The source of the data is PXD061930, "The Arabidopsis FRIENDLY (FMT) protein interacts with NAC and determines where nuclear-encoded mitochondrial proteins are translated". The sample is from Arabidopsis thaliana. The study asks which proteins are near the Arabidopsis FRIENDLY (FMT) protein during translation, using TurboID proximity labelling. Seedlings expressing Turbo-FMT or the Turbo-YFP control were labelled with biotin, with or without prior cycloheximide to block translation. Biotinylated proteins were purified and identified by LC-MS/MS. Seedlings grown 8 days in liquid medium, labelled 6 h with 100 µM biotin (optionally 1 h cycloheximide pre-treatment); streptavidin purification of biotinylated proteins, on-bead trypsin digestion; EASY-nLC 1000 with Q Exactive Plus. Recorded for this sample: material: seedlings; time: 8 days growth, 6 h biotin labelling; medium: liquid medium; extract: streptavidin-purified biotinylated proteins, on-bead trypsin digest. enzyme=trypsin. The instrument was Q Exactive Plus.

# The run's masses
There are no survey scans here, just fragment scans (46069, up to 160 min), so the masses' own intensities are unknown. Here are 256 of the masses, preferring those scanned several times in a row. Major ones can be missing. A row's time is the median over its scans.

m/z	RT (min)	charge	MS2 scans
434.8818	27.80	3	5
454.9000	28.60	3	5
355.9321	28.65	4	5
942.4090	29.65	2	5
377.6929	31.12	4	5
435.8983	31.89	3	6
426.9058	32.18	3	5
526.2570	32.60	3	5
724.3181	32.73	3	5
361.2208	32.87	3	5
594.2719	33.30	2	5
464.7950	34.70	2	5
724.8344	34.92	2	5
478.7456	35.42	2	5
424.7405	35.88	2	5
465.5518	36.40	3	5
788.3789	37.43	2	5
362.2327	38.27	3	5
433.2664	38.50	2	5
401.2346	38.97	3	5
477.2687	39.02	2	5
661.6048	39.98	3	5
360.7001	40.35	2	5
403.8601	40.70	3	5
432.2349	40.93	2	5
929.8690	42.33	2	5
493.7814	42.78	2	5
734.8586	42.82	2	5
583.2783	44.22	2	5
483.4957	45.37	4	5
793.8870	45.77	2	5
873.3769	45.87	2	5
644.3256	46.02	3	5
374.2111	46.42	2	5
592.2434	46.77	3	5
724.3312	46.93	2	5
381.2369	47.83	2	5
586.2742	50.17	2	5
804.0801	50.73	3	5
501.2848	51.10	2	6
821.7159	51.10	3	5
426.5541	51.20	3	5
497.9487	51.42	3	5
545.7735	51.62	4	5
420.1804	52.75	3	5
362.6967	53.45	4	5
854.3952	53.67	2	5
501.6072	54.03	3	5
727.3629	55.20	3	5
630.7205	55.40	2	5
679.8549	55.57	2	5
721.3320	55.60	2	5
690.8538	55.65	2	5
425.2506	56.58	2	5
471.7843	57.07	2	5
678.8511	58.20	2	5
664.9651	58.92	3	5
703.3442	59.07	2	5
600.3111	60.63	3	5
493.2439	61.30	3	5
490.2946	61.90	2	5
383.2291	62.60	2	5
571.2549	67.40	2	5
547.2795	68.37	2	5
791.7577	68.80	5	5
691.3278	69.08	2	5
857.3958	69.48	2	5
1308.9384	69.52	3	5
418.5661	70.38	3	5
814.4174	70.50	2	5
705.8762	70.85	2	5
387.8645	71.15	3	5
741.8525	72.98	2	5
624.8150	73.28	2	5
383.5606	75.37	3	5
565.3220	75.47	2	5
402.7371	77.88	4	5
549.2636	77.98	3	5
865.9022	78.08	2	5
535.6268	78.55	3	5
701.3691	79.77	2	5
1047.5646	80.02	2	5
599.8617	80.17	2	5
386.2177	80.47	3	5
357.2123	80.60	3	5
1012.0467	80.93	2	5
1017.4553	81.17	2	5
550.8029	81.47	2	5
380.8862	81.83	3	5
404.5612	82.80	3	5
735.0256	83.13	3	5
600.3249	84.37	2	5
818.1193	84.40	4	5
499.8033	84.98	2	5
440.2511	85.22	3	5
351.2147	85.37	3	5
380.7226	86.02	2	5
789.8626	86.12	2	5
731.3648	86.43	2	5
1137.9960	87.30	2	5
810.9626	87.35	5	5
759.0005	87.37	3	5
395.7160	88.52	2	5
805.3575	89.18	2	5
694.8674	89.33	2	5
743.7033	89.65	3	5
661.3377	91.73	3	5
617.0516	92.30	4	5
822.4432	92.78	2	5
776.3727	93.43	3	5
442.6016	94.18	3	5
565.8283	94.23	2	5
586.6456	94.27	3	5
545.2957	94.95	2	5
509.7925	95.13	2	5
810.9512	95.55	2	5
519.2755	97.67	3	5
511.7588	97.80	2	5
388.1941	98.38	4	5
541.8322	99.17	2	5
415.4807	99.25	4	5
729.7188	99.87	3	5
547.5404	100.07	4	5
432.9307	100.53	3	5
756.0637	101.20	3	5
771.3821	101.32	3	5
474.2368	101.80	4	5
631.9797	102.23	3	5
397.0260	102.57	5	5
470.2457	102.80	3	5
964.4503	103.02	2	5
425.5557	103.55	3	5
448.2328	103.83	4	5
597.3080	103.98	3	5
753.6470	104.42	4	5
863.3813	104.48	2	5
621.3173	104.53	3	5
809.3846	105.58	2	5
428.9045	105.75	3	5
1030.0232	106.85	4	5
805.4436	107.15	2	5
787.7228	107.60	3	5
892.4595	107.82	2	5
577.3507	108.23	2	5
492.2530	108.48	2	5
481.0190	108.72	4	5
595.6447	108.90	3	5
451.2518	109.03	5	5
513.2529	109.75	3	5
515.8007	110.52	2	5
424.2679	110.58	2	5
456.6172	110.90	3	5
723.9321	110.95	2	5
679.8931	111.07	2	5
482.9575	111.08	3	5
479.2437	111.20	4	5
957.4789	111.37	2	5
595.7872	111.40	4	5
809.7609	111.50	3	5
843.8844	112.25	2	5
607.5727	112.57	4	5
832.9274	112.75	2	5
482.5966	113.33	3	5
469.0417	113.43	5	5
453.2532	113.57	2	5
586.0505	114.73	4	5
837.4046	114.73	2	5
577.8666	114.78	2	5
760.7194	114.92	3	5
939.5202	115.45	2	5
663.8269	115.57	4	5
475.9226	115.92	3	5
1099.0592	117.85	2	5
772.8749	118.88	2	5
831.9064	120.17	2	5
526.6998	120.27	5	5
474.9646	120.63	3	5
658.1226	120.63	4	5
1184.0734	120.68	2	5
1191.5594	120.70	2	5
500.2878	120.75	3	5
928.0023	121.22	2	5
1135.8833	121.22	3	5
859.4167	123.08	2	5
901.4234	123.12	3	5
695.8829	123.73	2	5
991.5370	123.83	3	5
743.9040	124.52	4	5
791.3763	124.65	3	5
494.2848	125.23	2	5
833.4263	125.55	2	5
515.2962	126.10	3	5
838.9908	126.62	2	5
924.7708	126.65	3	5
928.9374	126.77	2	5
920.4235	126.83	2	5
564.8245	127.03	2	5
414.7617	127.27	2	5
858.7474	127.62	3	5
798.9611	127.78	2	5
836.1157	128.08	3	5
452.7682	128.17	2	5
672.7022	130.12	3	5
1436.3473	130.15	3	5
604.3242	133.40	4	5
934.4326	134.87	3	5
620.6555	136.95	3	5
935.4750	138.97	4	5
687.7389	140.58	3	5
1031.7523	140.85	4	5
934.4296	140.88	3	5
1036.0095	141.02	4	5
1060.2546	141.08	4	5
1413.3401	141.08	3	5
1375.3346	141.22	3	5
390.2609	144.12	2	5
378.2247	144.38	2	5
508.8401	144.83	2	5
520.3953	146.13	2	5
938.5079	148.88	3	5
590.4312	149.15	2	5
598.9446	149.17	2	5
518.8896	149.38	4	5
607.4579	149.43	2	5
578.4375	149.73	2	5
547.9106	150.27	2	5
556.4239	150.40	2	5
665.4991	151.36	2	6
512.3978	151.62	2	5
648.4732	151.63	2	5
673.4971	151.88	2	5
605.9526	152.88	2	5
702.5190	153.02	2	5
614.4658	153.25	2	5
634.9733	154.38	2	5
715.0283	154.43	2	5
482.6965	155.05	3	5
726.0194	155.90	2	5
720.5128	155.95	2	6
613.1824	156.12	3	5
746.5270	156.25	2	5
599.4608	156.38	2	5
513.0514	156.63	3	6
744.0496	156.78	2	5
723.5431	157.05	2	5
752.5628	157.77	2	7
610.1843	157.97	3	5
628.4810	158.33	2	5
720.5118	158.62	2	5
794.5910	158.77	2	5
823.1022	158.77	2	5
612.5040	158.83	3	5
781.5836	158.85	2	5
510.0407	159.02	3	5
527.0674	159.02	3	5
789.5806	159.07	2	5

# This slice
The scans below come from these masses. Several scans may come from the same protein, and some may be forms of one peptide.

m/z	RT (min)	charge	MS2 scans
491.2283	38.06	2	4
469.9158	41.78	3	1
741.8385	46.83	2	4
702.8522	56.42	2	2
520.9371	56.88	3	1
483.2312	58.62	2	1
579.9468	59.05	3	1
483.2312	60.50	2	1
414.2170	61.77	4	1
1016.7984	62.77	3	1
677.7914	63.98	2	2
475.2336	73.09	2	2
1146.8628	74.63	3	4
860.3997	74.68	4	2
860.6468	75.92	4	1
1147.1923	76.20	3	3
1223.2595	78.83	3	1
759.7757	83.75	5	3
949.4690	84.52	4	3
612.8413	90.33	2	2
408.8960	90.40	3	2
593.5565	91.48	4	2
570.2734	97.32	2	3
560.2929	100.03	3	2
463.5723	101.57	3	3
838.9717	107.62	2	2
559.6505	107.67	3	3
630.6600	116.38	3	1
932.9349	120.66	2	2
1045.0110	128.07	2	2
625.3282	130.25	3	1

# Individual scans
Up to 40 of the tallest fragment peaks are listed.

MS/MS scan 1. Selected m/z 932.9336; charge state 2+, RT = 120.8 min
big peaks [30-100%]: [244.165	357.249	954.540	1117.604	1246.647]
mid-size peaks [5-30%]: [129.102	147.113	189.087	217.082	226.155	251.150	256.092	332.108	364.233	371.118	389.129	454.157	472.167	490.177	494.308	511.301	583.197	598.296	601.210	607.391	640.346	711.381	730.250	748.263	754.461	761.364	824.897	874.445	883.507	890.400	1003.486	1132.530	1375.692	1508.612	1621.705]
Peak identities: 147.113 [y1], 244.165 [y2], 357.249 [y3], 494.308 [y4], 607.391 [y5], 754.461 [y6], 883.507 [y7], 954.540 [y8], 1117.604 [y9], 1246.647 [y10], 1375.692 [y11], 824.897 [y14^2+], 217.082 [b2], 332.108 [b3], 389.129 [b4], 490.177 [b5], 748.263 [b7], 1508.612 [b13], 1621.705 [b14], 129.102 [y1-18], 226.155 [y2-18], 371.118 [b4-18], 472.167 [b5-18], 601.210 [b6-18], 730.250 [b7-18], 189.087 [a2], 251.150 [int LH], 364.233 [int LHL], 511.301 [int FLHL]
Peptide: TDDGTEEYAEFLHLPK [99%]
Protein: Phragmoplastin DRP1E (DRP1E, Q9FNX5)

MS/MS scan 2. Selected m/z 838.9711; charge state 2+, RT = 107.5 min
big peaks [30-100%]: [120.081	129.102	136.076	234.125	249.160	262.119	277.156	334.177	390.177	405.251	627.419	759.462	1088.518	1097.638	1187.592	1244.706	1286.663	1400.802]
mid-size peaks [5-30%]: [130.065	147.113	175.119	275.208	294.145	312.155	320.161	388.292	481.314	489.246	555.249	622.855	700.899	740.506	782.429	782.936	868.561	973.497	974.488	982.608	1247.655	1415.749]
Peak identities: 147.113 [y1], 275.208 [y2], 388.292 [y3], 627.419 [y6], 740.506 [y7], 868.561 [y8], 982.608 [y9], 1097.638 [y10], 1244.706 [y11], 622.855 [y11^2+], 1400.802 [y13], 700.899 [y13^2+], 782.429 [y14^2+], 277.156 [b2], 334.177 [b3], 129.102 [y1-18], 249.160 [a2], 320.161 [int YGV], 481.314 [int PAALK], 120.081 [Imm-F], 136.076 [Imm-Y], 782.936 [y14^2+ isotope]
Peptide: IYGVFDNQLPAALKK [99%]
Protein: Phragmoplastin DRP1E (DRP1E, Q9FNX5)
Likely interfering peptide: NFQVVDENVELVDR, charge 2, m/z 838.42; its peaks: 175.119 [y1], 262.119 [b2], 390.177 [b3], 489.246 [b4], 973.497 [y8], 1088.518 [y9], 1187.592 [y10], 1286.663 [y11]

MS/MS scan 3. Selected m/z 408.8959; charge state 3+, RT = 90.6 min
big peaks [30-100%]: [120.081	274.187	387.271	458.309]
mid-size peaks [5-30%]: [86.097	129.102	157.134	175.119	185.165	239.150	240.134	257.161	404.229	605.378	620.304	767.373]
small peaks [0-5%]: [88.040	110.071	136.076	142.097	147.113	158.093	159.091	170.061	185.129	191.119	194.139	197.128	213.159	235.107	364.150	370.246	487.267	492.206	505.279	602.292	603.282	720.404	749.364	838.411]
Peak identities: 175.119 [y1], 274.187 [y2], 387.271 [y3], 194.139 [y3^2+], 458.309 [y4], 605.378 [y5], 720.404 [y6], 257.161 [b2], 404.229 [b3], 505.279 [b4], 620.304 [b5], 767.373 [b6], 838.411 [b7], 158.093 [y1-17], 370.246 [y3-17], 239.150 [b2-18], 240.134 [b2-17], 120.081 [b2-18^2+], 487.267 [b4-18], 602.292 [b5-18], 603.282 [b5-17], 749.364 [b6-18], 157.134 [int AL-28], 185.129 [int AL], 185.165 [int LV-28], 213.159 [int LV], 364.150 [int FTD], 492.206 [int QFTD], 86.097 [Imm-L/I], 88.040 [Imm-D]
Peptide: KQFTDFALVR [99%]
Protein: Phragmoplastin DRP1E (DRP1E, Q9FNX5)

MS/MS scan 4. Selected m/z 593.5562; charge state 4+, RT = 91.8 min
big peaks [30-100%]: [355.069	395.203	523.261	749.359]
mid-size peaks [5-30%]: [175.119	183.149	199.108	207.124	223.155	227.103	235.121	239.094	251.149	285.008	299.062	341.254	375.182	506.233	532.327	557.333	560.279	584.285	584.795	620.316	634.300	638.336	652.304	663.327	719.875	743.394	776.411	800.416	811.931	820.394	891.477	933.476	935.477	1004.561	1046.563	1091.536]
Peak identities: 175.119 [y1], 395.203 [y3], 523.261 [y4], 652.304 [y5], 749.359 [y6], 375.182 [y6^2+], 820.394 [y7], 933.476 [y8], 1046.563 [y9], 341.254 [b3], 557.333 [b5], 743.394 [b7], 800.416 [b8], 1091.536 [b10], 663.327 [b12^2+], 719.875 [b13^2+], 776.411 [b14^2+], 811.931 [b15^2+], 506.233 [y4-17], 634.300 [y5-18], 199.108 [int PE-28], 207.124 [int PH-28], 223.155 [int HL-28], 227.103 [int PE], 235.121 [int PH], 251.149 [int HL], 532.327 [int PHLIA]
Peptide: KIVSEADGYQPHLIAPEQGYR [99%]
Protein: Phragmoplastin DRP1E (DRP1E, Q9FNX5)

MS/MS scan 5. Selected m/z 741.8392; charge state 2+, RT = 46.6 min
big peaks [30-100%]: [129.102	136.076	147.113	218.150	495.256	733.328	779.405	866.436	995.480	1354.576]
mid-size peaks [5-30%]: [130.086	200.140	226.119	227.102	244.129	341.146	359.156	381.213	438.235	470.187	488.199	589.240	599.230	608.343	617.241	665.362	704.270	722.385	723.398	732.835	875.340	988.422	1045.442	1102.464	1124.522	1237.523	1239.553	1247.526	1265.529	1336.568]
Peak identities: 147.113 [y1], 218.150 [y2], 381.213 [y3], 438.235 [y4], 495.256 [y5], 608.343 [y6], 665.362 [y7], 722.385 [y8], 779.405 [y9], 866.436 [y10], 995.480 [y11], 1124.522 [y12], 1239.553 [y13], 1354.576 [y14], 244.129 [b2], 359.156 [b3], 488.199 [b4], 617.241 [b5], 704.270 [b6], 875.340 [b9], 988.422 [b10], 1045.442 [b11], 1102.464 [b12], 1265.529 [b13], 1336.568 [b14], 129.102 [y1-18], 130.086 [y1-17], 200.140 [y2-18], 226.119 [b2-18], 227.102 [b2-17], 341.146 [b3-18], 470.187 [b4-18], 599.230 [b5-18], 1247.526 [b13-18], 732.835 [p-18^2+], 733.328 [p-17^2+], 136.076 [Imm-Y]
Peptide: KDDEESGGGLGGYAK [99%]
Protein: Nodulin-related protein 2 (At1g13930, Q9XI93)

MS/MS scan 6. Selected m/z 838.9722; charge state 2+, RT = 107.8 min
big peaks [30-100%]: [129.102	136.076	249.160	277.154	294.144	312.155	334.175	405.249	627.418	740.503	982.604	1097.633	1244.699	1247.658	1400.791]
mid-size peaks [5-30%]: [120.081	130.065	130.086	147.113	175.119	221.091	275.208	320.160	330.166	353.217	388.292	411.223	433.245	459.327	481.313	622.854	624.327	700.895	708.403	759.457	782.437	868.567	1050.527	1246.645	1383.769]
The same precursor as scan 2 and at about the same time. The peaks in common include scan 2's y8, y9, y10, y11, y11^2+, y13, y13^2+ and y14^2+.
Peak identities: 147.113 [y1], 275.208 [y2], 388.292 [y3], 459.327 [y4], 627.418 [y6], 740.503 [y7], 868.567 [y8], 982.604 [y9], 1097.633 [y10], 1244.699 [y11], 622.854 [y11^2+], 1400.791 [y13], 700.895 [y13^2+], 782.437 [y14^2+], 277.154 [b2], 334.175 [b3], 433.245 [b4], 1050.527 [b9], 129.102 [y1-18], 130.086 [y1-17], 1383.769 [y13-17], 249.160 [a2], 405.249 [a4], 221.091 [int YG], 320.160 [int YGV], 353.217 [int LPAA], 481.313 [int PAALK], 120.081 [Imm-F], 136.076 [Imm-Y]
Peptide: IYGVFDNQLPAALKK [99%]
Protein: Phragmoplastin DRP1E (DRP1E, Q9FNX5)

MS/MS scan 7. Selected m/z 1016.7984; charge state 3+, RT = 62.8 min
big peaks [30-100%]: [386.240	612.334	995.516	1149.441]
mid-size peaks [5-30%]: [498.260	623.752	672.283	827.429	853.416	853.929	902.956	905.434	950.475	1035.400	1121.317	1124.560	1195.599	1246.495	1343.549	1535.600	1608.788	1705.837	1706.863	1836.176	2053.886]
Peak identities: 386.240 [y4], 612.334 [y6], 827.429 [y8], 995.516 [y10], 498.260 [y10^2+], 1124.560 [y11], 1195.599 [y12], 1608.788 [y16], 1705.837 [y17], 853.416 [y17^2+], 950.475 [y19^2+], 1035.400 [b10], 1149.441 [b12], 1246.495 [b13], 623.752 [b13^2+], 1343.549 [b14], 672.283 [b14^2+], 2053.886 [b21]
Peptide: DYESSHSTGAGGPPPPTSQAEPASQPEPAAK [90%]
Protein: Nodulin-related protein 2 (At1g13930, Q9XI93)

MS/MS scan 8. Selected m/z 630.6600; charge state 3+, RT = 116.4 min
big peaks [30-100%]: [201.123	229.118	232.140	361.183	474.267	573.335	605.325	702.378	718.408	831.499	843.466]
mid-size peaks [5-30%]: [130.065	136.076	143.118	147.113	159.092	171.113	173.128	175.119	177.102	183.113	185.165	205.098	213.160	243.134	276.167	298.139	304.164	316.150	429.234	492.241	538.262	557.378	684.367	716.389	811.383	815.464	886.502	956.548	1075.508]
Peak identities: 175.119 [y1], 232.140 [y2], 361.183 [y3], 474.267 [y4], 573.335 [y5], 702.378 [y6], 815.464 [y7], 886.502 [y8], 229.118 [b2], 1075.508 [b10], 538.262 [b10^2+], 684.367 [y6-18], 201.123 [a2], 185.165 [int VL-28], 213.160 [int VL], 243.134 [int LE]
Peptide: LDLM(+15.99)DKGTNALEVLEGR [99%]
Protein: Phragmoplastin DRP1E (DRP1E, Q9FNX5)
Likely interfering peptide: GFVLGNDGVLLR, charge 2, m/z 630.36; its peaks: 205.098 [b2], 304.164 [b3], 557.378 [y5], 843.466 [y8], 956.548 [y9]

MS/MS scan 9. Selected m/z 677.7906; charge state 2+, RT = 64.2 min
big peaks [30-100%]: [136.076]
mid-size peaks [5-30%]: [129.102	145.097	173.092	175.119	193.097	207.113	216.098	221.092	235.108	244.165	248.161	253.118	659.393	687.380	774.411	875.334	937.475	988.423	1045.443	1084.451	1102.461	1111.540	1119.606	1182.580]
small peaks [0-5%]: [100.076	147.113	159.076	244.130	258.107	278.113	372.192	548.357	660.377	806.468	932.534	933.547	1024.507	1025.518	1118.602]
Relative to scan 5, this peptide measures about 128.10 Da lighter. The peaks in common include scan 5's b2, b9, b10, b11 and b12. Shifted by that mass: that scan's y3 to 253.118 (y2 here).
Peak identities: 253.118 [y2], 244.130 [b2], 875.334 [b9], 988.423 [b10], 1045.443 [b11], 1102.461 [b12], 235.108 [y2-18], 1084.451 [b12-18], 193.097 [int GY-28], 221.092 [int GY], 278.113 [int GGY], 136.076 [Imm-Y]
Peptide: KDDEESGGGLGGYA [85%]
Protein: Nodulin-related protein 2 (At1g13930, Q9XI93)

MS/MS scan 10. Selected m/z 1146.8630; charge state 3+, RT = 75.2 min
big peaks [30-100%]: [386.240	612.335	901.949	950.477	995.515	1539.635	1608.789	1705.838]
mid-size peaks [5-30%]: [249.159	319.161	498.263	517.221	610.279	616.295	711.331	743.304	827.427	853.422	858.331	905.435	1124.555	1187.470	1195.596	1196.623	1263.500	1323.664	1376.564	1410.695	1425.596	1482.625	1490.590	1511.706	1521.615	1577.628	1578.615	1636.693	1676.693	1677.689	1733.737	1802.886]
Compared with scan 7, this peptide measures about 390.19 Da heavier. Recurring here: scan 7's y10, y10^2+, y11, y12, y16, y17, y17^2+ and y19^2+. Moved by the same mass: that scan's b10 to 1425.596 (b13 here), b12 to 1539.635 (b15 here), b13 to 1636.693 (b16 here), b14 to 1733.737 (b17 here).
Peak identities: 386.240 [y4], 612.335 [y6], 827.427 [y8], 995.515 [y10], 498.263 [y10^2+], 1124.555 [y11], 1195.596 [y12], 1323.664 [y13], 1410.695 [y14], 1608.789 [y16], 1705.838 [y17], 853.422 [y17^2+], 1802.886 [y18], 901.949 [y18^2+], 950.477 [y19^2+], 1425.596 [b13], 1482.625 [b14], 1539.635 [b15], 1636.693 [b16], 1733.737 [b17], 1521.615 [b15-18], 249.159 [a2], 610.279 [int PASQPE]
Peptide: YLNDYESSHSTGAGGPPPPTSQAEPASQPEPAAK [90%]
Protein: Nodulin-related protein 2 (At1g13930, Q9XI93)

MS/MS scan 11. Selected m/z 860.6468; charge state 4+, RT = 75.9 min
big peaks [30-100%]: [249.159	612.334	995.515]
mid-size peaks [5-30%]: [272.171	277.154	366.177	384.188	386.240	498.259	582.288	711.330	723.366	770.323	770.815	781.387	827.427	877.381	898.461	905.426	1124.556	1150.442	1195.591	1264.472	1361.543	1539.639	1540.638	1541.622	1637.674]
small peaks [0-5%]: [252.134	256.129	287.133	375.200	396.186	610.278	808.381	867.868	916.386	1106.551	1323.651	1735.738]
Relative to scan 10, this peptide measures about 0.99 Da heavier. Recurring here: that scan's y4, y6, y8, y10, y10^2+, y11, y12 and y13. Moved by the same mass: scan 10's b15 to 1540.638, b16 to 1637.674.
Peak identities: 386.240 [y4], 612.334 [y6], 827.427 [y8], 898.461 [y9], 995.515 [y10], 498.259 [y10^2+], 1124.556 [y11], 1195.591 [y12], 1323.651 [y13], 277.154 [b2], 1540.638 [b15], 770.815 [b15^2+], 1637.674 [b16], 867.868 [b17^2+], 916.386 [b18^2+], 723.366 [y7-17], 1106.551 [y11-18], 249.159 [a2], 252.134 [int GPP], 256.129 [int PAS], 287.133 [int SQA], 384.188 [int PASQ], 582.288 [int PPTSQA], 610.278 [int PASQPE]
Peptide: YLN(+0.98)DYESSHSTGAGGPPPPTSQAEPASQPEPAAK [70%]
Protein: Nodulin-related protein 2 (At1g13930, Q9XI93), if the peptide is right

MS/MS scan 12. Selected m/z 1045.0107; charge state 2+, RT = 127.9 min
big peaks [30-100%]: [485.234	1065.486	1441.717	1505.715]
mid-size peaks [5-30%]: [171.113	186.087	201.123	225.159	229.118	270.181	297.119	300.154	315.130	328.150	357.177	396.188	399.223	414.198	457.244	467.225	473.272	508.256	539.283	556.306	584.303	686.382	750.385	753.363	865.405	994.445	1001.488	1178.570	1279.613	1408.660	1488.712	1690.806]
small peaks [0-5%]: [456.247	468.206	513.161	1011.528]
Peak identities: 508.256 [y4], 750.385 [y6], 865.405 [y7], 994.445 [y8], 1065.486 [y9], 1178.570 [y10], 1279.613 [y11], 1408.660 [y12], 1505.715 [y13], 753.363 [y13^2+], 1690.806 [y15], 171.113 [b2], 270.181 [b3], 399.223 [b4], 456.247 [b5], 584.303 [b6], 686.382 [y6-64], 1001.488 [y9-64], 1441.717 [y13-64], 556.306 [a6], 186.087 [int GQ], 201.123 [int VE-28], 229.118 [int VE], 297.119 [int EGQ-18], 300.154 [int AVE], 315.130 [int EGQ], 328.150 [int PET], 357.177 [int AVEG], 414.198 [int VEGQ]
Peptide: VAVEGQPETIAEDIESM(+15.99)VR [99%]
Protein: Phragmoplastin DRP1E (DRP1E, Q9FNX5)

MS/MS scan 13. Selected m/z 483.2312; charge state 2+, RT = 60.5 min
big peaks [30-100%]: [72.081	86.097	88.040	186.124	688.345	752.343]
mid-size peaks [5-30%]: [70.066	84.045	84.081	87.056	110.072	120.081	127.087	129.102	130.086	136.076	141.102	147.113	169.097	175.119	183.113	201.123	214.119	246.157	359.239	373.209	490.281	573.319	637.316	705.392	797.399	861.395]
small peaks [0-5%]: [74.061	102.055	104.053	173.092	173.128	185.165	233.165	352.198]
Peak identities: 175.119 [y1], 246.157 [y2], 359.239 [y3], 490.281 [y4], 637.316 [y5], 752.343 [y6], 214.119 [b2], 573.319 [y5-64], 688.345 [y6-64], 87.056 [a1], 186.124 [a2], 72.081 [Imm-V], 86.097 [Imm-L/I], 88.040 [Imm-D], 104.053 [Imm-M]
Peptide: NVDM(+15.99)MLAR [95%]
Protein: Phragmoplastin DRP1E (DRP1E, Q9FNX5)

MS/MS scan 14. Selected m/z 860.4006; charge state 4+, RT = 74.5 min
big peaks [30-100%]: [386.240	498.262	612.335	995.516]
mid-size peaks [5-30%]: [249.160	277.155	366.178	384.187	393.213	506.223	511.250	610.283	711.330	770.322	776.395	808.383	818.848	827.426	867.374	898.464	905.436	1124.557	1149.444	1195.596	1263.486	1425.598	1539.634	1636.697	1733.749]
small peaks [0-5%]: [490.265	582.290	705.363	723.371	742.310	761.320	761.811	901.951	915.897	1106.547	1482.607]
The same neutral mass as scan 10, at another charge. Shared peaks include scan 10's y4, y6, y8, y10, y10^2+, y11, y12 and y18^2+.
Peak identities: 386.240 [y4], 612.335 [y6], 827.426 [y8], 898.464 [y9], 995.516 [y10], 498.262 [y10^2+], 1124.557 [y11], 1195.596 [y12], 901.951 [y18^2+], 277.155 [b2], 506.223 [b4], 1425.598 [b13], 1482.607 [b14], 1539.634 [b15], 770.322 [b15^2+], 1636.697 [b16], 818.848 [b16^2+], 1733.749 [b17], 867.374 [b17^2+], 915.897 [b18^2+], 723.371 [y7-17], 1106.547 [y11-18], 761.320 [b15-18^2+], 761.811 [b15-17^2+], 249.160 [a2], 384.187 [int PASQ], 393.213 [int PPPT], 490.265 [int PPPPT], 511.250 [int PPTSQ], 582.290 [int PPTSQA], 610.283 [int PASQPE]
Peptide: YLNDYESSHSTGAGGPPPPTSQAEPASQPEPAAK [90%]
Protein: Nodulin-related protein 2 (At1g13930, Q9XI93)

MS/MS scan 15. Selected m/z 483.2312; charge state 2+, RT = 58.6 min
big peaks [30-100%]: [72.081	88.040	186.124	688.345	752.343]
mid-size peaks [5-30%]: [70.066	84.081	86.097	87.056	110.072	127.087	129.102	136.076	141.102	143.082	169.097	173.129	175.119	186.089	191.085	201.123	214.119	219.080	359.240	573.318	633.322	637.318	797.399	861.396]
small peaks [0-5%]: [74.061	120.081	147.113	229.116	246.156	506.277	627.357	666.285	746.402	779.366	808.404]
Same precursor as scan 13, but 2 min earlier. A modification may sit on another residue here, which would move the fragments between the two sites. Shared peaks include that scan's b2, y1, y2, y3, y5 and y6.
Peak identities: 175.119 [y1], 246.156 [y2], 359.240 [y3], 506.277 [y4], 637.318 [y5], 752.343 [y6], 214.119 [b2], 573.318 [y5-64], 688.345 [y6-64], 87.056 [a1], 186.124 [a2], 72.081 [Imm-V], 86.097 [Imm-L/I], 88.040 [Imm-D]
Peptide: NVDMM(+15.99)LAR [95%]
Protein: Phragmoplastin DRP1E (DRP1E, Q9FNX5)

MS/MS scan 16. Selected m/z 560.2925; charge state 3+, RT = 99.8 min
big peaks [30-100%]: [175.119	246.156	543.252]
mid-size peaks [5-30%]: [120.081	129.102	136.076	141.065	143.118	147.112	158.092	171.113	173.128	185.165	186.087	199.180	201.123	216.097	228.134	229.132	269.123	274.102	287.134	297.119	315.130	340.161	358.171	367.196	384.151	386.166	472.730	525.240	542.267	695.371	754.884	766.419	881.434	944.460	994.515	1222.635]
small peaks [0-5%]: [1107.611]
Peak identities: 147.112 [y1], 367.196 [y3], 695.371 [y6], 766.419 [y7], 881.434 [y8], 994.515 [y9], 1107.611 [y10], 1222.635 [y11], 754.884 [y15^2+], 171.113 [b2], 228.134 [b3], 129.102 [y1-18], 143.118 [a2], 216.097 [int GAS], 274.102 [int SAD], 287.134 [int AGAS], 136.076 [Imm-Y]
Peptide: VAGASADILDAAEKYGK [99%]
Protein: Nodulin-related protein 2 (At1g13930, Q9XI93)

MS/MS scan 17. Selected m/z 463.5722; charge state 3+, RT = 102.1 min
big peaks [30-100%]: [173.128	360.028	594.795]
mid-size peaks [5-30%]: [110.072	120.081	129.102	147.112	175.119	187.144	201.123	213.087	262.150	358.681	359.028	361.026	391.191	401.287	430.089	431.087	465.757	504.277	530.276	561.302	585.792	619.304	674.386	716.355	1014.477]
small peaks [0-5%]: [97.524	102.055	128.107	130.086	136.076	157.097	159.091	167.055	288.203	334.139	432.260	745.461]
Peak identities: 175.119 [y1], 465.757 [y7^2+], 530.276 [y8^2+], 594.795 [y9^2+], 201.123 [b2], 585.792 [y9-18^2+], 173.128 [a2], 102.055 [Imm-E]
Peptide: SIEELERELDR [90%]
Protein: Phragmoplastin DRP1E (DRP1E, Q9FNX5)

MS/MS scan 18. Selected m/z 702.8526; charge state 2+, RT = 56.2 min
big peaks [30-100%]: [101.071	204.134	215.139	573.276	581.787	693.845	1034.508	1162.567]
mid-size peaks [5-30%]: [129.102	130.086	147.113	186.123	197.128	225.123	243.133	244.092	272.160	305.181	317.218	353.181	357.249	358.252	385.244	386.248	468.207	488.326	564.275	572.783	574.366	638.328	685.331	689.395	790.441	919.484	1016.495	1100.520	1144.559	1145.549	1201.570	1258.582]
Peak identities: 147.113 [y1], 204.134 [y2], 305.181 [y3], 574.366 [y5], 689.395 [y6], 790.441 [y7], 919.484 [y8], 1034.508 [y9], 1162.567 [y10], 581.787 [y10^2+], 638.328 [y11^2+], 243.133 [b2], 1100.520 [b9], 1201.570 [b10], 1258.582 [b11], 129.102 [y1-18], 130.086 [y1-17], 186.123 [y2-18], 1016.495 [y9-18], 1144.559 [y10-18], 1145.549 [y10-17], 572.783 [y10-18^2+], 573.276 [y10-17^2+], 225.123 [b2-18], 353.181 [b3-18], 468.207 [b4-18], 215.139 [a2], 693.845 [p-18^2+], 244.092 [int QD], 272.160 [int ITG], 101.071 [Imm-Q]
Peptide: EIQDETDRITGK [99%]
Protein: Phragmoplastin DRP1E (DRP1E, Q9FNX5)

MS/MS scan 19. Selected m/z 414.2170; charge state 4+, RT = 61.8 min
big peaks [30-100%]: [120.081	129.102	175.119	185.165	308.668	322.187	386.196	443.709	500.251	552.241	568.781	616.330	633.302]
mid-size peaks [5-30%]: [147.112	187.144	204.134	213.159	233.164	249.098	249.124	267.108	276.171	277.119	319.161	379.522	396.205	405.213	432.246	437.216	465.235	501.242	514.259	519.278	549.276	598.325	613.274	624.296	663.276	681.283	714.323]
Peak identities: 175.119 [y1], 501.242 [y5], 386.196 [y8^2+], 443.709 [y9^2+], 500.251 [y10^2+], 568.781 [y11^2+], 379.522 [y11^3+], 633.302 [y12^2+], 465.235 [y13^3+], 514.259 [y14^3+], 624.296 [y12-18^2+], 233.164 [a2], 249.098 [int EH-18], 267.108 [int EH], 276.171 [int FK], 405.213 [int FKE], 120.081 [Imm-F]
Peptide: IFKEHLDGGRPGGDR [99%]
Protein: Phragmoplastin DRP1E (DRP1E, Q9FNX5)

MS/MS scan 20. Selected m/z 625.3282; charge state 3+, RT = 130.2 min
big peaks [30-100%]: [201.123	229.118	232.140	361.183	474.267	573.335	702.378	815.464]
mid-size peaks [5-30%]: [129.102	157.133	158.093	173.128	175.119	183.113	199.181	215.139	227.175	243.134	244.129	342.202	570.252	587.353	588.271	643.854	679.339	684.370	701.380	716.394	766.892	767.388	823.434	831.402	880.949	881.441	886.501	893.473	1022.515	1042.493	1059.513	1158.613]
Relative to scan 8, this peptide measures about 16.00 Da lighter. The peaks in common include scan 8's y1, y2, y3, y4, y5, y6, y7 and y8. Moved by the same mass: scan 8's b10 to 1059.513.
Peak identities: 175.119 [y1], 232.140 [y2], 361.183 [y3], 474.267 [y4], 573.335 [y5], 702.378 [y6], 815.464 [y7], 886.501 [y8], 1158.613 [y11], 643.854 [y12^2+], 766.892 [y14^2+], 823.434 [y15^2+], 880.949 [y16^2+], 229.118 [b2], 342.202 [b3], 588.271 [b5], 1059.513 [b10], 158.093 [y1-17], 684.370 [y6-18], 1042.493 [b10-17], 201.123 [a2], 215.139 [int LE-28], 243.134 [int LE], 244.129 [int DK], 767.388 [y14^2+ isotope]
Peptide: LDLMDKGTNALEVLEGR [99%]
Protein: Phragmoplastin DRP1E (DRP1E, Q9FNX5)

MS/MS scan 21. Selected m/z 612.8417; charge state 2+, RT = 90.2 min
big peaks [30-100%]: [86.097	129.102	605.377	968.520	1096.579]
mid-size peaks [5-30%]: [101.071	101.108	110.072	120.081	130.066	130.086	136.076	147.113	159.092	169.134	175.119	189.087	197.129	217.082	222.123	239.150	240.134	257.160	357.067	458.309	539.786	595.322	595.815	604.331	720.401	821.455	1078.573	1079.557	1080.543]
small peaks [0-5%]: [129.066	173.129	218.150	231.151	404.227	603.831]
The same neutral mass as scan 3, at another charge and at about the same time. Recurring here: that scan's b2, b3, y1, y4, y5 and y6.
Peak identities: 175.119 [y1], 458.309 [y4], 605.377 [y5], 720.401 [y6], 821.455 [y7], 968.520 [y8], 1096.579 [y9], 257.160 [b2], 404.227 [b3], 1078.573 [y9-18], 1079.557 [y9-17], 539.786 [y9-18^2+], 239.150 [b2-18], 240.134 [b2-17], 101.108 [a1], 603.831 [p-18^2+], 604.331 [p-17^2+], 189.087 [int TD-28], 217.082 [int TD], 86.097 [Imm-L/I], 101.071 [Imm-Q], 120.081 [Imm-F]
Peptide: KQFTDFALVR [99%]
Protein: Phragmoplastin DRP1E (DRP1E, Q9FNX5)

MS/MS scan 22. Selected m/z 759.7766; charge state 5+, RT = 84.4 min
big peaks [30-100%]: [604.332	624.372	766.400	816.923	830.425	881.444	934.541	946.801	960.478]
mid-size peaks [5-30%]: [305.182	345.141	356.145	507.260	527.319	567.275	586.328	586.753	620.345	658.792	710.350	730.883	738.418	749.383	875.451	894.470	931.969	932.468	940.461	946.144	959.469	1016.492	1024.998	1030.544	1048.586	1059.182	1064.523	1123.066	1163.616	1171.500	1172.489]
Peak identities: 305.182 [y3], 507.260 [y5], 620.345 [y6], 749.383 [y7], 730.883 [y14^2+], 766.400 [y15^2+], 816.923 [y16^2+], 881.444 [y17^2+], 931.969 [y18^2+], 960.478 [y19^2+], 1024.998 [y20^2+], 1123.066 [y22^2+], 875.451 [y25^3+], 946.144 [y27^3+], 1064.523 [y30^3+], 604.332 [b6], 830.425 [b8], 959.469 [b9], 1059.182 [b30^3+], 1016.492 [y20-17^2+], 586.328 [b6-18], 356.145 [int PEE], 932.468 [y18^2+ isotope]
Peptide: KLSSSTPEEPDHNKPVEGTETATRPATNAELMASAK [90%]
Protein: Nodulin-related protein 2 (At1g13930, Q9XI93)

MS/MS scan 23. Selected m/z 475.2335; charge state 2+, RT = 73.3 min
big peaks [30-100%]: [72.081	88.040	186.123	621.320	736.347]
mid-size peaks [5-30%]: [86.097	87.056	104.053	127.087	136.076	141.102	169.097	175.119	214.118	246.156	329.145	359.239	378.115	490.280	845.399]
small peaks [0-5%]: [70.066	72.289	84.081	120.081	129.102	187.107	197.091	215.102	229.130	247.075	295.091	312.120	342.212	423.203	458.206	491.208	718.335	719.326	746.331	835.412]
Compared with scan 13, the neutral mass is about 16.00 Da lighter. Recurring here: that scan's b2, y1, y2, y3 and y4. Moved by the same mass: that scan's y5 to 621.320, y6 to 736.347.
Peak identities: 175.119 [y1], 246.156 [y2], 359.239 [y3], 490.280 [y4], 621.320 [y5], 736.347 [y6], 835.412 [y7], 214.118 [b2], 329.145 [b3], 229.130 [y2-17], 342.212 [y3-17], 718.335 [y6-18], 719.326 [y6-17], 197.091 [b2-17], 312.120 [b3-17], 87.056 [a1], 186.123 [a2], 187.107 [int VD-28], 215.102 [int VD], 247.075 [int DM], 378.115 [int DMM], 72.081 [Imm-V], 86.097 [Imm-L/I], 88.040 [Imm-D], 104.053 [Imm-M]
Peptide: NVDMMLAR [99%]
Protein: Phragmoplastin DRP1E (DRP1E, Q9FNX5)

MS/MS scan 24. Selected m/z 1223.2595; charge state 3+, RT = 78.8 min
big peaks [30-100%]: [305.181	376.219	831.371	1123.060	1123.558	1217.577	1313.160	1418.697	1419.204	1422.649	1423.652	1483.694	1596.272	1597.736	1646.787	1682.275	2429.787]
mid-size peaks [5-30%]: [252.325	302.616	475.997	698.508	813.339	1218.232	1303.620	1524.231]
Peak identities: 305.181 [y3], 376.219 [y4], 1123.060 [y22^2+], 1418.697 [y27^2+], 1596.272 [y30^2+], 1646.787 [y31^2+], 831.371 [b8], 1422.649 [b13], 1524.231 [b29^2+], 1123.558 [y22^2+ isotope], 1419.204 [y27^2+ isotope], 1423.652 [b13 isotope]
Peptide: LSSSTPEEPDHNKPVEGTETATRPATNAELMASAK selected as M+1 [60%]
Protein: Nodulin-related protein 2 (At1g13930, Q9XI93), if the peptide is right

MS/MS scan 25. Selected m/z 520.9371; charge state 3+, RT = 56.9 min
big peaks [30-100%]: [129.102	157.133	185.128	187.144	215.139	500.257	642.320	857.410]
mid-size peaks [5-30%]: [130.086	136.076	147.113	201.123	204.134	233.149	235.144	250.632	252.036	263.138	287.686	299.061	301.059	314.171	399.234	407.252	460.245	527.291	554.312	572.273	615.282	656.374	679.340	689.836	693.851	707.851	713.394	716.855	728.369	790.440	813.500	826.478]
Against scan 18, the neutral mass is about 156.10 Da heavier. Shared peaks include scan 18's y1, y2 and y7. Moved by the same mass: scan 18's b2 to 399.234 (b3 here).
Peak identities: 147.113 [y1], 204.134 [y2], 287.686 [y5^2+], 790.440 [y7], 460.245 [y8^2+], 399.234 [b3], 527.291 [b4], 642.320 [b5], 572.273 [b9^2+], 679.340 [b11^2+], 707.851 [b12^2+], 129.102 [y1-18], 130.086 [y1-17], 201.123 [y4-17^2+], 693.851 [y12-18^2+]
Peptide: REIQDETDRITGK [99%]
Protein: Phragmoplastin DRP1E (DRP1E, Q9FNX5)

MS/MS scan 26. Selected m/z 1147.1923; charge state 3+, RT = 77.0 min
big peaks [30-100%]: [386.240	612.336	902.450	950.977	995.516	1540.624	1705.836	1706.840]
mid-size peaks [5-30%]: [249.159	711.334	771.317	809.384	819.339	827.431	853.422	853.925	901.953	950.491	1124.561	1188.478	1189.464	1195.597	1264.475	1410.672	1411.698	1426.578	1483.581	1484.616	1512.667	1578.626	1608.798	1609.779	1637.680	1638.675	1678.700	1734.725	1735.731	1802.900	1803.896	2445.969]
Compared with scan 14, this peptide measures about 0.98 Da heavier. Shared peaks include that scan's y4, y6, y8, y10, y11, y12 and y18^2+. Shifted by that mass, divided by the ion's charge: that scan's b13 to 1426.578, b14 to 1483.581, b15 to 1540.624, b16 to 1637.680, b16^2+ to 819.339.
Peak identities: 386.240 [y4], 612.336 [y6], 827.431 [y8], 995.516 [y10], 1124.561 [y11], 1195.597 [y12], 1410.672 [y14], 1608.798 [y16], 1705.836 [y17], 853.422 [y17^2+], 1802.900 [y18], 901.953 [y18^2+], 950.491 [y19^2+], 1426.578 [b13], 1483.581 [b14], 1540.624 [b15], 1637.680 [b16], 819.339 [b16^2+], 1734.725 [b17], 249.159 [a2], 853.925 [y17^2+ isotope], 902.450 [y18^2+ isotope], 1638.675 [b16 isotope], 1706.840 [y17 isotope], 1735.731 [b17 isotope], 1803.896 [y18 isotope]
Peptide: YLN(+0.98)DYESSHSTGAGGPPPPTSQAEPASQPEPAAK [75%]
Protein: Nodulin-related protein 2 (At1g13930, Q9XI93), if the peptide is right

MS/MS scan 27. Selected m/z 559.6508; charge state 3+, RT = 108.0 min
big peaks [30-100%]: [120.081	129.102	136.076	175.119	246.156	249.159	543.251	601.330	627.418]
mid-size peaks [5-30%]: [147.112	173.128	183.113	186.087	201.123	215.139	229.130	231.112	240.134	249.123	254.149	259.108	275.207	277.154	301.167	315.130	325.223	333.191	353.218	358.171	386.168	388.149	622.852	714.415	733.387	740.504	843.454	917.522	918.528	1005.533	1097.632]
The same neutral mass as scan 6, at another charge and at about the same time. Shared peaks include scan 6's b2, y1, y2, y6, y7, y10 and y11^2+.
Peak identities: 147.112 [y1], 275.207 [y2], 627.418 [y6], 740.504 [y7], 1097.632 [y10], 622.852 [y11^2+], 277.154 [b2], 129.102 [y1-18], 249.159 [a2], 240.134 [int PAA], 353.218 [int LPAA], 120.081 [Imm-F], 136.076 [Imm-Y]
Peptide: IYGVFDNQLPAALKK [99%]
Protein: Phragmoplastin DRP1E (DRP1E, Q9FNX5)

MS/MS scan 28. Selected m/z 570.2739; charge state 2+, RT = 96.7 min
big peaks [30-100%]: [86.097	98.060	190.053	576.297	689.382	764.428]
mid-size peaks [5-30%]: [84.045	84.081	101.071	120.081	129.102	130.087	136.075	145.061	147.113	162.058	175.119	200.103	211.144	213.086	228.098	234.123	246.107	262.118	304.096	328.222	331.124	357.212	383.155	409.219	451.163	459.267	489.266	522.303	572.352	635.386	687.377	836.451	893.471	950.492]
Peak identities: 147.113 [y1], 489.266 [y4], 576.297 [y5], 689.382 [y6], 836.451 [y7], 950.492 [y8], 190.053 [b1], 304.096 [b2], 451.163 [b3], 129.102 [y1-18], 130.087 [y1-17], 357.212 [y3-17], 162.058 [a1], 234.123 [int NF-28], 262.118 [int NF], 331.124 [int SDQ], 84.045 [Imm-Q-17], 84.081 [Imm-K-17], 86.097 [Imm-L/I], 101.071 [Imm-Q], 120.081 [Imm-F]
Peptide: (+42.01)-M(+15.99)NFISDQVK [99%]
Protein: Nodulin-related protein 2 (At1g13930, Q9XI93)
Likely interfering peptide: SGTEELLSFR, charge 2, m/z 569.79; its peaks: 145.061 [b2], 175.119 [y1], 246.107 [b3], 409.219 [y3], 522.303 [y4], 635.386 [y5], 764.428 [y6], 893.471 [y7]

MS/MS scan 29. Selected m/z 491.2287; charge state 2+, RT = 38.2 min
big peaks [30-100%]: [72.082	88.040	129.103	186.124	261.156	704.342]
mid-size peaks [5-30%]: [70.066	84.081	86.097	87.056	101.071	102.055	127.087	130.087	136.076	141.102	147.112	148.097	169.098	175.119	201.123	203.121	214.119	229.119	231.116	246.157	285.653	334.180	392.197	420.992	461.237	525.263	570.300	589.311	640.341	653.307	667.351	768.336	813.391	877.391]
Against scan 13, this peptide measures about 16.00 Da heavier. Shared peaks include that scan's b2, y1 and y2. Shifted by that mass: that scan's y5 to 653.307, y6 to 768.336.
Peak identities: 175.119 [y1], 246.157 [y2], 653.307 [y5], 768.336 [y6], 214.119 [b2], 589.311 [y5-64], 704.342 [y6-64], 87.056 [a1], 186.124 [a2], 72.082 [Imm-V], 86.097 [Imm-L/I], 88.040 [Imm-D]
Peptide: NVDM(+15.99)M(+15.99)LAR [99%]
Protein: Phragmoplastin DRP1E (DRP1E, Q9FNX5)

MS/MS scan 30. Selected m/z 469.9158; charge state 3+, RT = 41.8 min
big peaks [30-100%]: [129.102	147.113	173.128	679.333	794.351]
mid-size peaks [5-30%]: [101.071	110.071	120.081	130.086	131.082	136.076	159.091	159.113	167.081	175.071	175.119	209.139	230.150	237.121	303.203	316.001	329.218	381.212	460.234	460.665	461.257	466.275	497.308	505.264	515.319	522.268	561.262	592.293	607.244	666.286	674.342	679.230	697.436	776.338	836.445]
Peak identities: 147.113 [y1], 303.203 [y3], 505.264 [y5], 592.293 [y6], 679.333 [y7], 794.351 [y8], 230.150 [b2], 329.218 [b3], 515.319 [b5], 129.102 [y1-18], 130.086 [y1-17], 776.338 [y8-18], 497.308 [b5-18]
Peptide: TKVVSVDSSSDGVK [99%]
Protein: Dihydrolipoyl dehydrogenase 1, mitochondrial (LPD1, Q9M5K3)

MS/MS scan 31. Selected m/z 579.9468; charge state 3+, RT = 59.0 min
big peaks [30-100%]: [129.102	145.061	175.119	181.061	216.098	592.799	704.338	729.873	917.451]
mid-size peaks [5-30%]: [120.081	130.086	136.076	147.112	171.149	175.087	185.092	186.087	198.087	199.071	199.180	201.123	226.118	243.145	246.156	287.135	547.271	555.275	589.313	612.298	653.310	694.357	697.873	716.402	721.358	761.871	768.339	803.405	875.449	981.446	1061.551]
Relative to scan 29, this peptide measures about 756.38 Da heavier. Recurring here: that scan's y1, y2, y5 and y6.
Peak identities: 175.119 [y1], 246.156 [y2], 653.310 [y5], 768.339 [y6], 981.446 [y8], 555.275 [y9^2+], 612.298 [y10^2+], 761.871 [y13^2+], 216.098 [b2], 287.135 [b3], 589.313 [y5-64], 704.338 [y6-64], 803.405 [y7-64], 917.451 [y8-64], 729.873 [y13-64^2+], 198.087 [b2-18], 199.071 [b2-17]
Peptide: SQADINKNVDM(+15.99)M(+15.99)LAR [99%]
Protein: Phragmoplastin DRP1E (DRP1E, Q9FNX5)

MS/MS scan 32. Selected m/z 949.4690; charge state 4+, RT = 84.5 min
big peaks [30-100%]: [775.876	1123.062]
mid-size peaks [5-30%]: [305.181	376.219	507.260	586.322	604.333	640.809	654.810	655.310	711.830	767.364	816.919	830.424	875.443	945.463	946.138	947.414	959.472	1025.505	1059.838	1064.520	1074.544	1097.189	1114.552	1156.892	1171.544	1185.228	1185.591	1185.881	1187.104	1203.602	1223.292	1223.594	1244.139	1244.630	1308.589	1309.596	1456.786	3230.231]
Same neutral mass as scan 22, in a different charge state and at about the same time. Shared peaks include that scan's b9, y3, y5, y16^2+, y22^2+, y25^3+, y27^3+ and y30^3+.
Peak identities: 305.181 [y3], 376.219 [y4], 507.260 [y5], 1203.602 [y12], 816.919 [y16^2+], 1074.544 [y21^2+], 1123.062 [y22^2+], 1187.104 [y23^2+], 1244.139 [y24^2+], 875.443 [y25^3+], 946.138 [y27^3+], 1064.520 [y30^3+], 1185.228 [y34^3+], 604.333 [b6], 830.424 [b8], 959.472 [b9], 1171.544 [b11], 1308.589 [b12], 654.810 [b12^2+], 711.830 [b13^2+], 775.876 [b14^2+], 1185.591 [y12-18], 1114.552 [y22-17^2+], 586.322 [b6-18], 767.364 [b14-17^2+], 655.310 [b12^2+ isotope], 1244.630 [y24^2+ isotope], 1309.596 [b12 isotope]
Peptide: KLSSSTPEEPDHNKPVEGTETATRPATNAELMASAK [90%]
Protein: Nodulin-related protein 2 (At1g13930, Q9XI93)

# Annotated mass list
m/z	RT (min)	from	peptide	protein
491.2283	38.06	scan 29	NVDM(+15.99)M(+15.99)LAR	DRP1E
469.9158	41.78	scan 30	TKVVSVDSSSDGVK	LPD1
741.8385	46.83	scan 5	KDDEESGGGLGGYAK	At1g13930
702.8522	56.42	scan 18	EIQDETDRITGK	DRP1E
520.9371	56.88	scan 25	REIQDETDRITGK	DRP1E
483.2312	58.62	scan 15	NVDMM(+15.99)LAR	DRP1E
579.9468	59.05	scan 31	SQADINKNVDM(+15.99)M(+15.99)LAR	DRP1E
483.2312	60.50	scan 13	NVDM(+15.99)MLAR	DRP1E
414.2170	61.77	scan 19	IFKEHLDGGRPGGDR	DRP1E
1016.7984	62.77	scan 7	DYESSHSTGAGGPPPPTSQAEPASQPEPAAK	At1g13930
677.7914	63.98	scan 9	KDDEESGGGLGGYA	At1g13930
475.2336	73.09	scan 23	NVDMMLAR	DRP1E
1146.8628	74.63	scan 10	YLNDYESSHSTGAGGPPPPTSQAEPASQPEPAAK	At1g13930
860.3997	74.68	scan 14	YLNDYESSHSTGAGGPPPPTSQAEPASQPEPAAK	At1g13930
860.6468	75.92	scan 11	YLN(+0.98)DYESSHSTGAGGPPPPTSQAEPASQPEPAAK (uncertain)	At1g13930, if the peptide is right
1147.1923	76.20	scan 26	YLN(+0.98)DYESSHSTGAGGPPPPTSQAEPASQPEPAAK (uncertain)	At1g13930, if the peptide is right
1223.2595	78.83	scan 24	LSSSTPEEPDHNKPVEGTETATRPATNAELMASAK selected as M+1 (uncertain)	At1g13930, if the peptide is right
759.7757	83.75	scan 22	KLSSSTPEEPDHNKPVEGTETATRPATNAELMASAK	At1g13930
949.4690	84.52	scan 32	KLSSSTPEEPDHNKPVEGTETATRPATNAELMASAK	At1g13930
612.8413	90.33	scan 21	KQFTDFALVR	DRP1E
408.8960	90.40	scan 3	KQFTDFALVR	DRP1E
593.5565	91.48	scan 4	KIVSEADGYQPHLIAPEQGYR	DRP1E
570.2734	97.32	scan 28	(+42.01)-M(+15.99)NFISDQVK	At1g13930
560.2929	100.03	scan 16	VAGASADILDAAEKYGK	At1g13930
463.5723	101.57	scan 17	SIEELERELDR	DRP1E
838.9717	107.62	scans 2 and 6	IYGVFDNQLPAALKK	DRP1E
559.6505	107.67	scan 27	IYGVFDNQLPAALKK	DRP1E
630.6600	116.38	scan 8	LDLM(+15.99)DKGTNALEVLEGR	DRP1E
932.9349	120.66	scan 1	TDDGTEEYAEFLHLPK	DRP1E
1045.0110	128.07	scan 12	VAVEGQPETIAEDIESM(+15.99)VR	DRP1E
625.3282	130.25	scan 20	LDLMDKGTNALEVLEGR	DRP1E

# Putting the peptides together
- Scans 1, 2, 3, 4, 6, 8, 12, 13, 15, 17, 18, 19, 20, 21, 23, 25, 27, 29 and 31: 12 peptides of Phragmoplastin DRP1E (DRP1E, Q9FNX5). These scans cover residues 85-123, 155-173, 219-235, 250-264, 315-325, 351-380 and 394-414 of its 624 residues.
- Scans 5, 7, 9, 10, 14, 16, 22, 28 and 32: 7 peptides of Nodulin-related protein 2 (At1g13930, Q9XI93). These scans cover residues 1-45, 67-83 and 100-148 of its 155 residues. Scans 11, 24 and 26 may belong here too.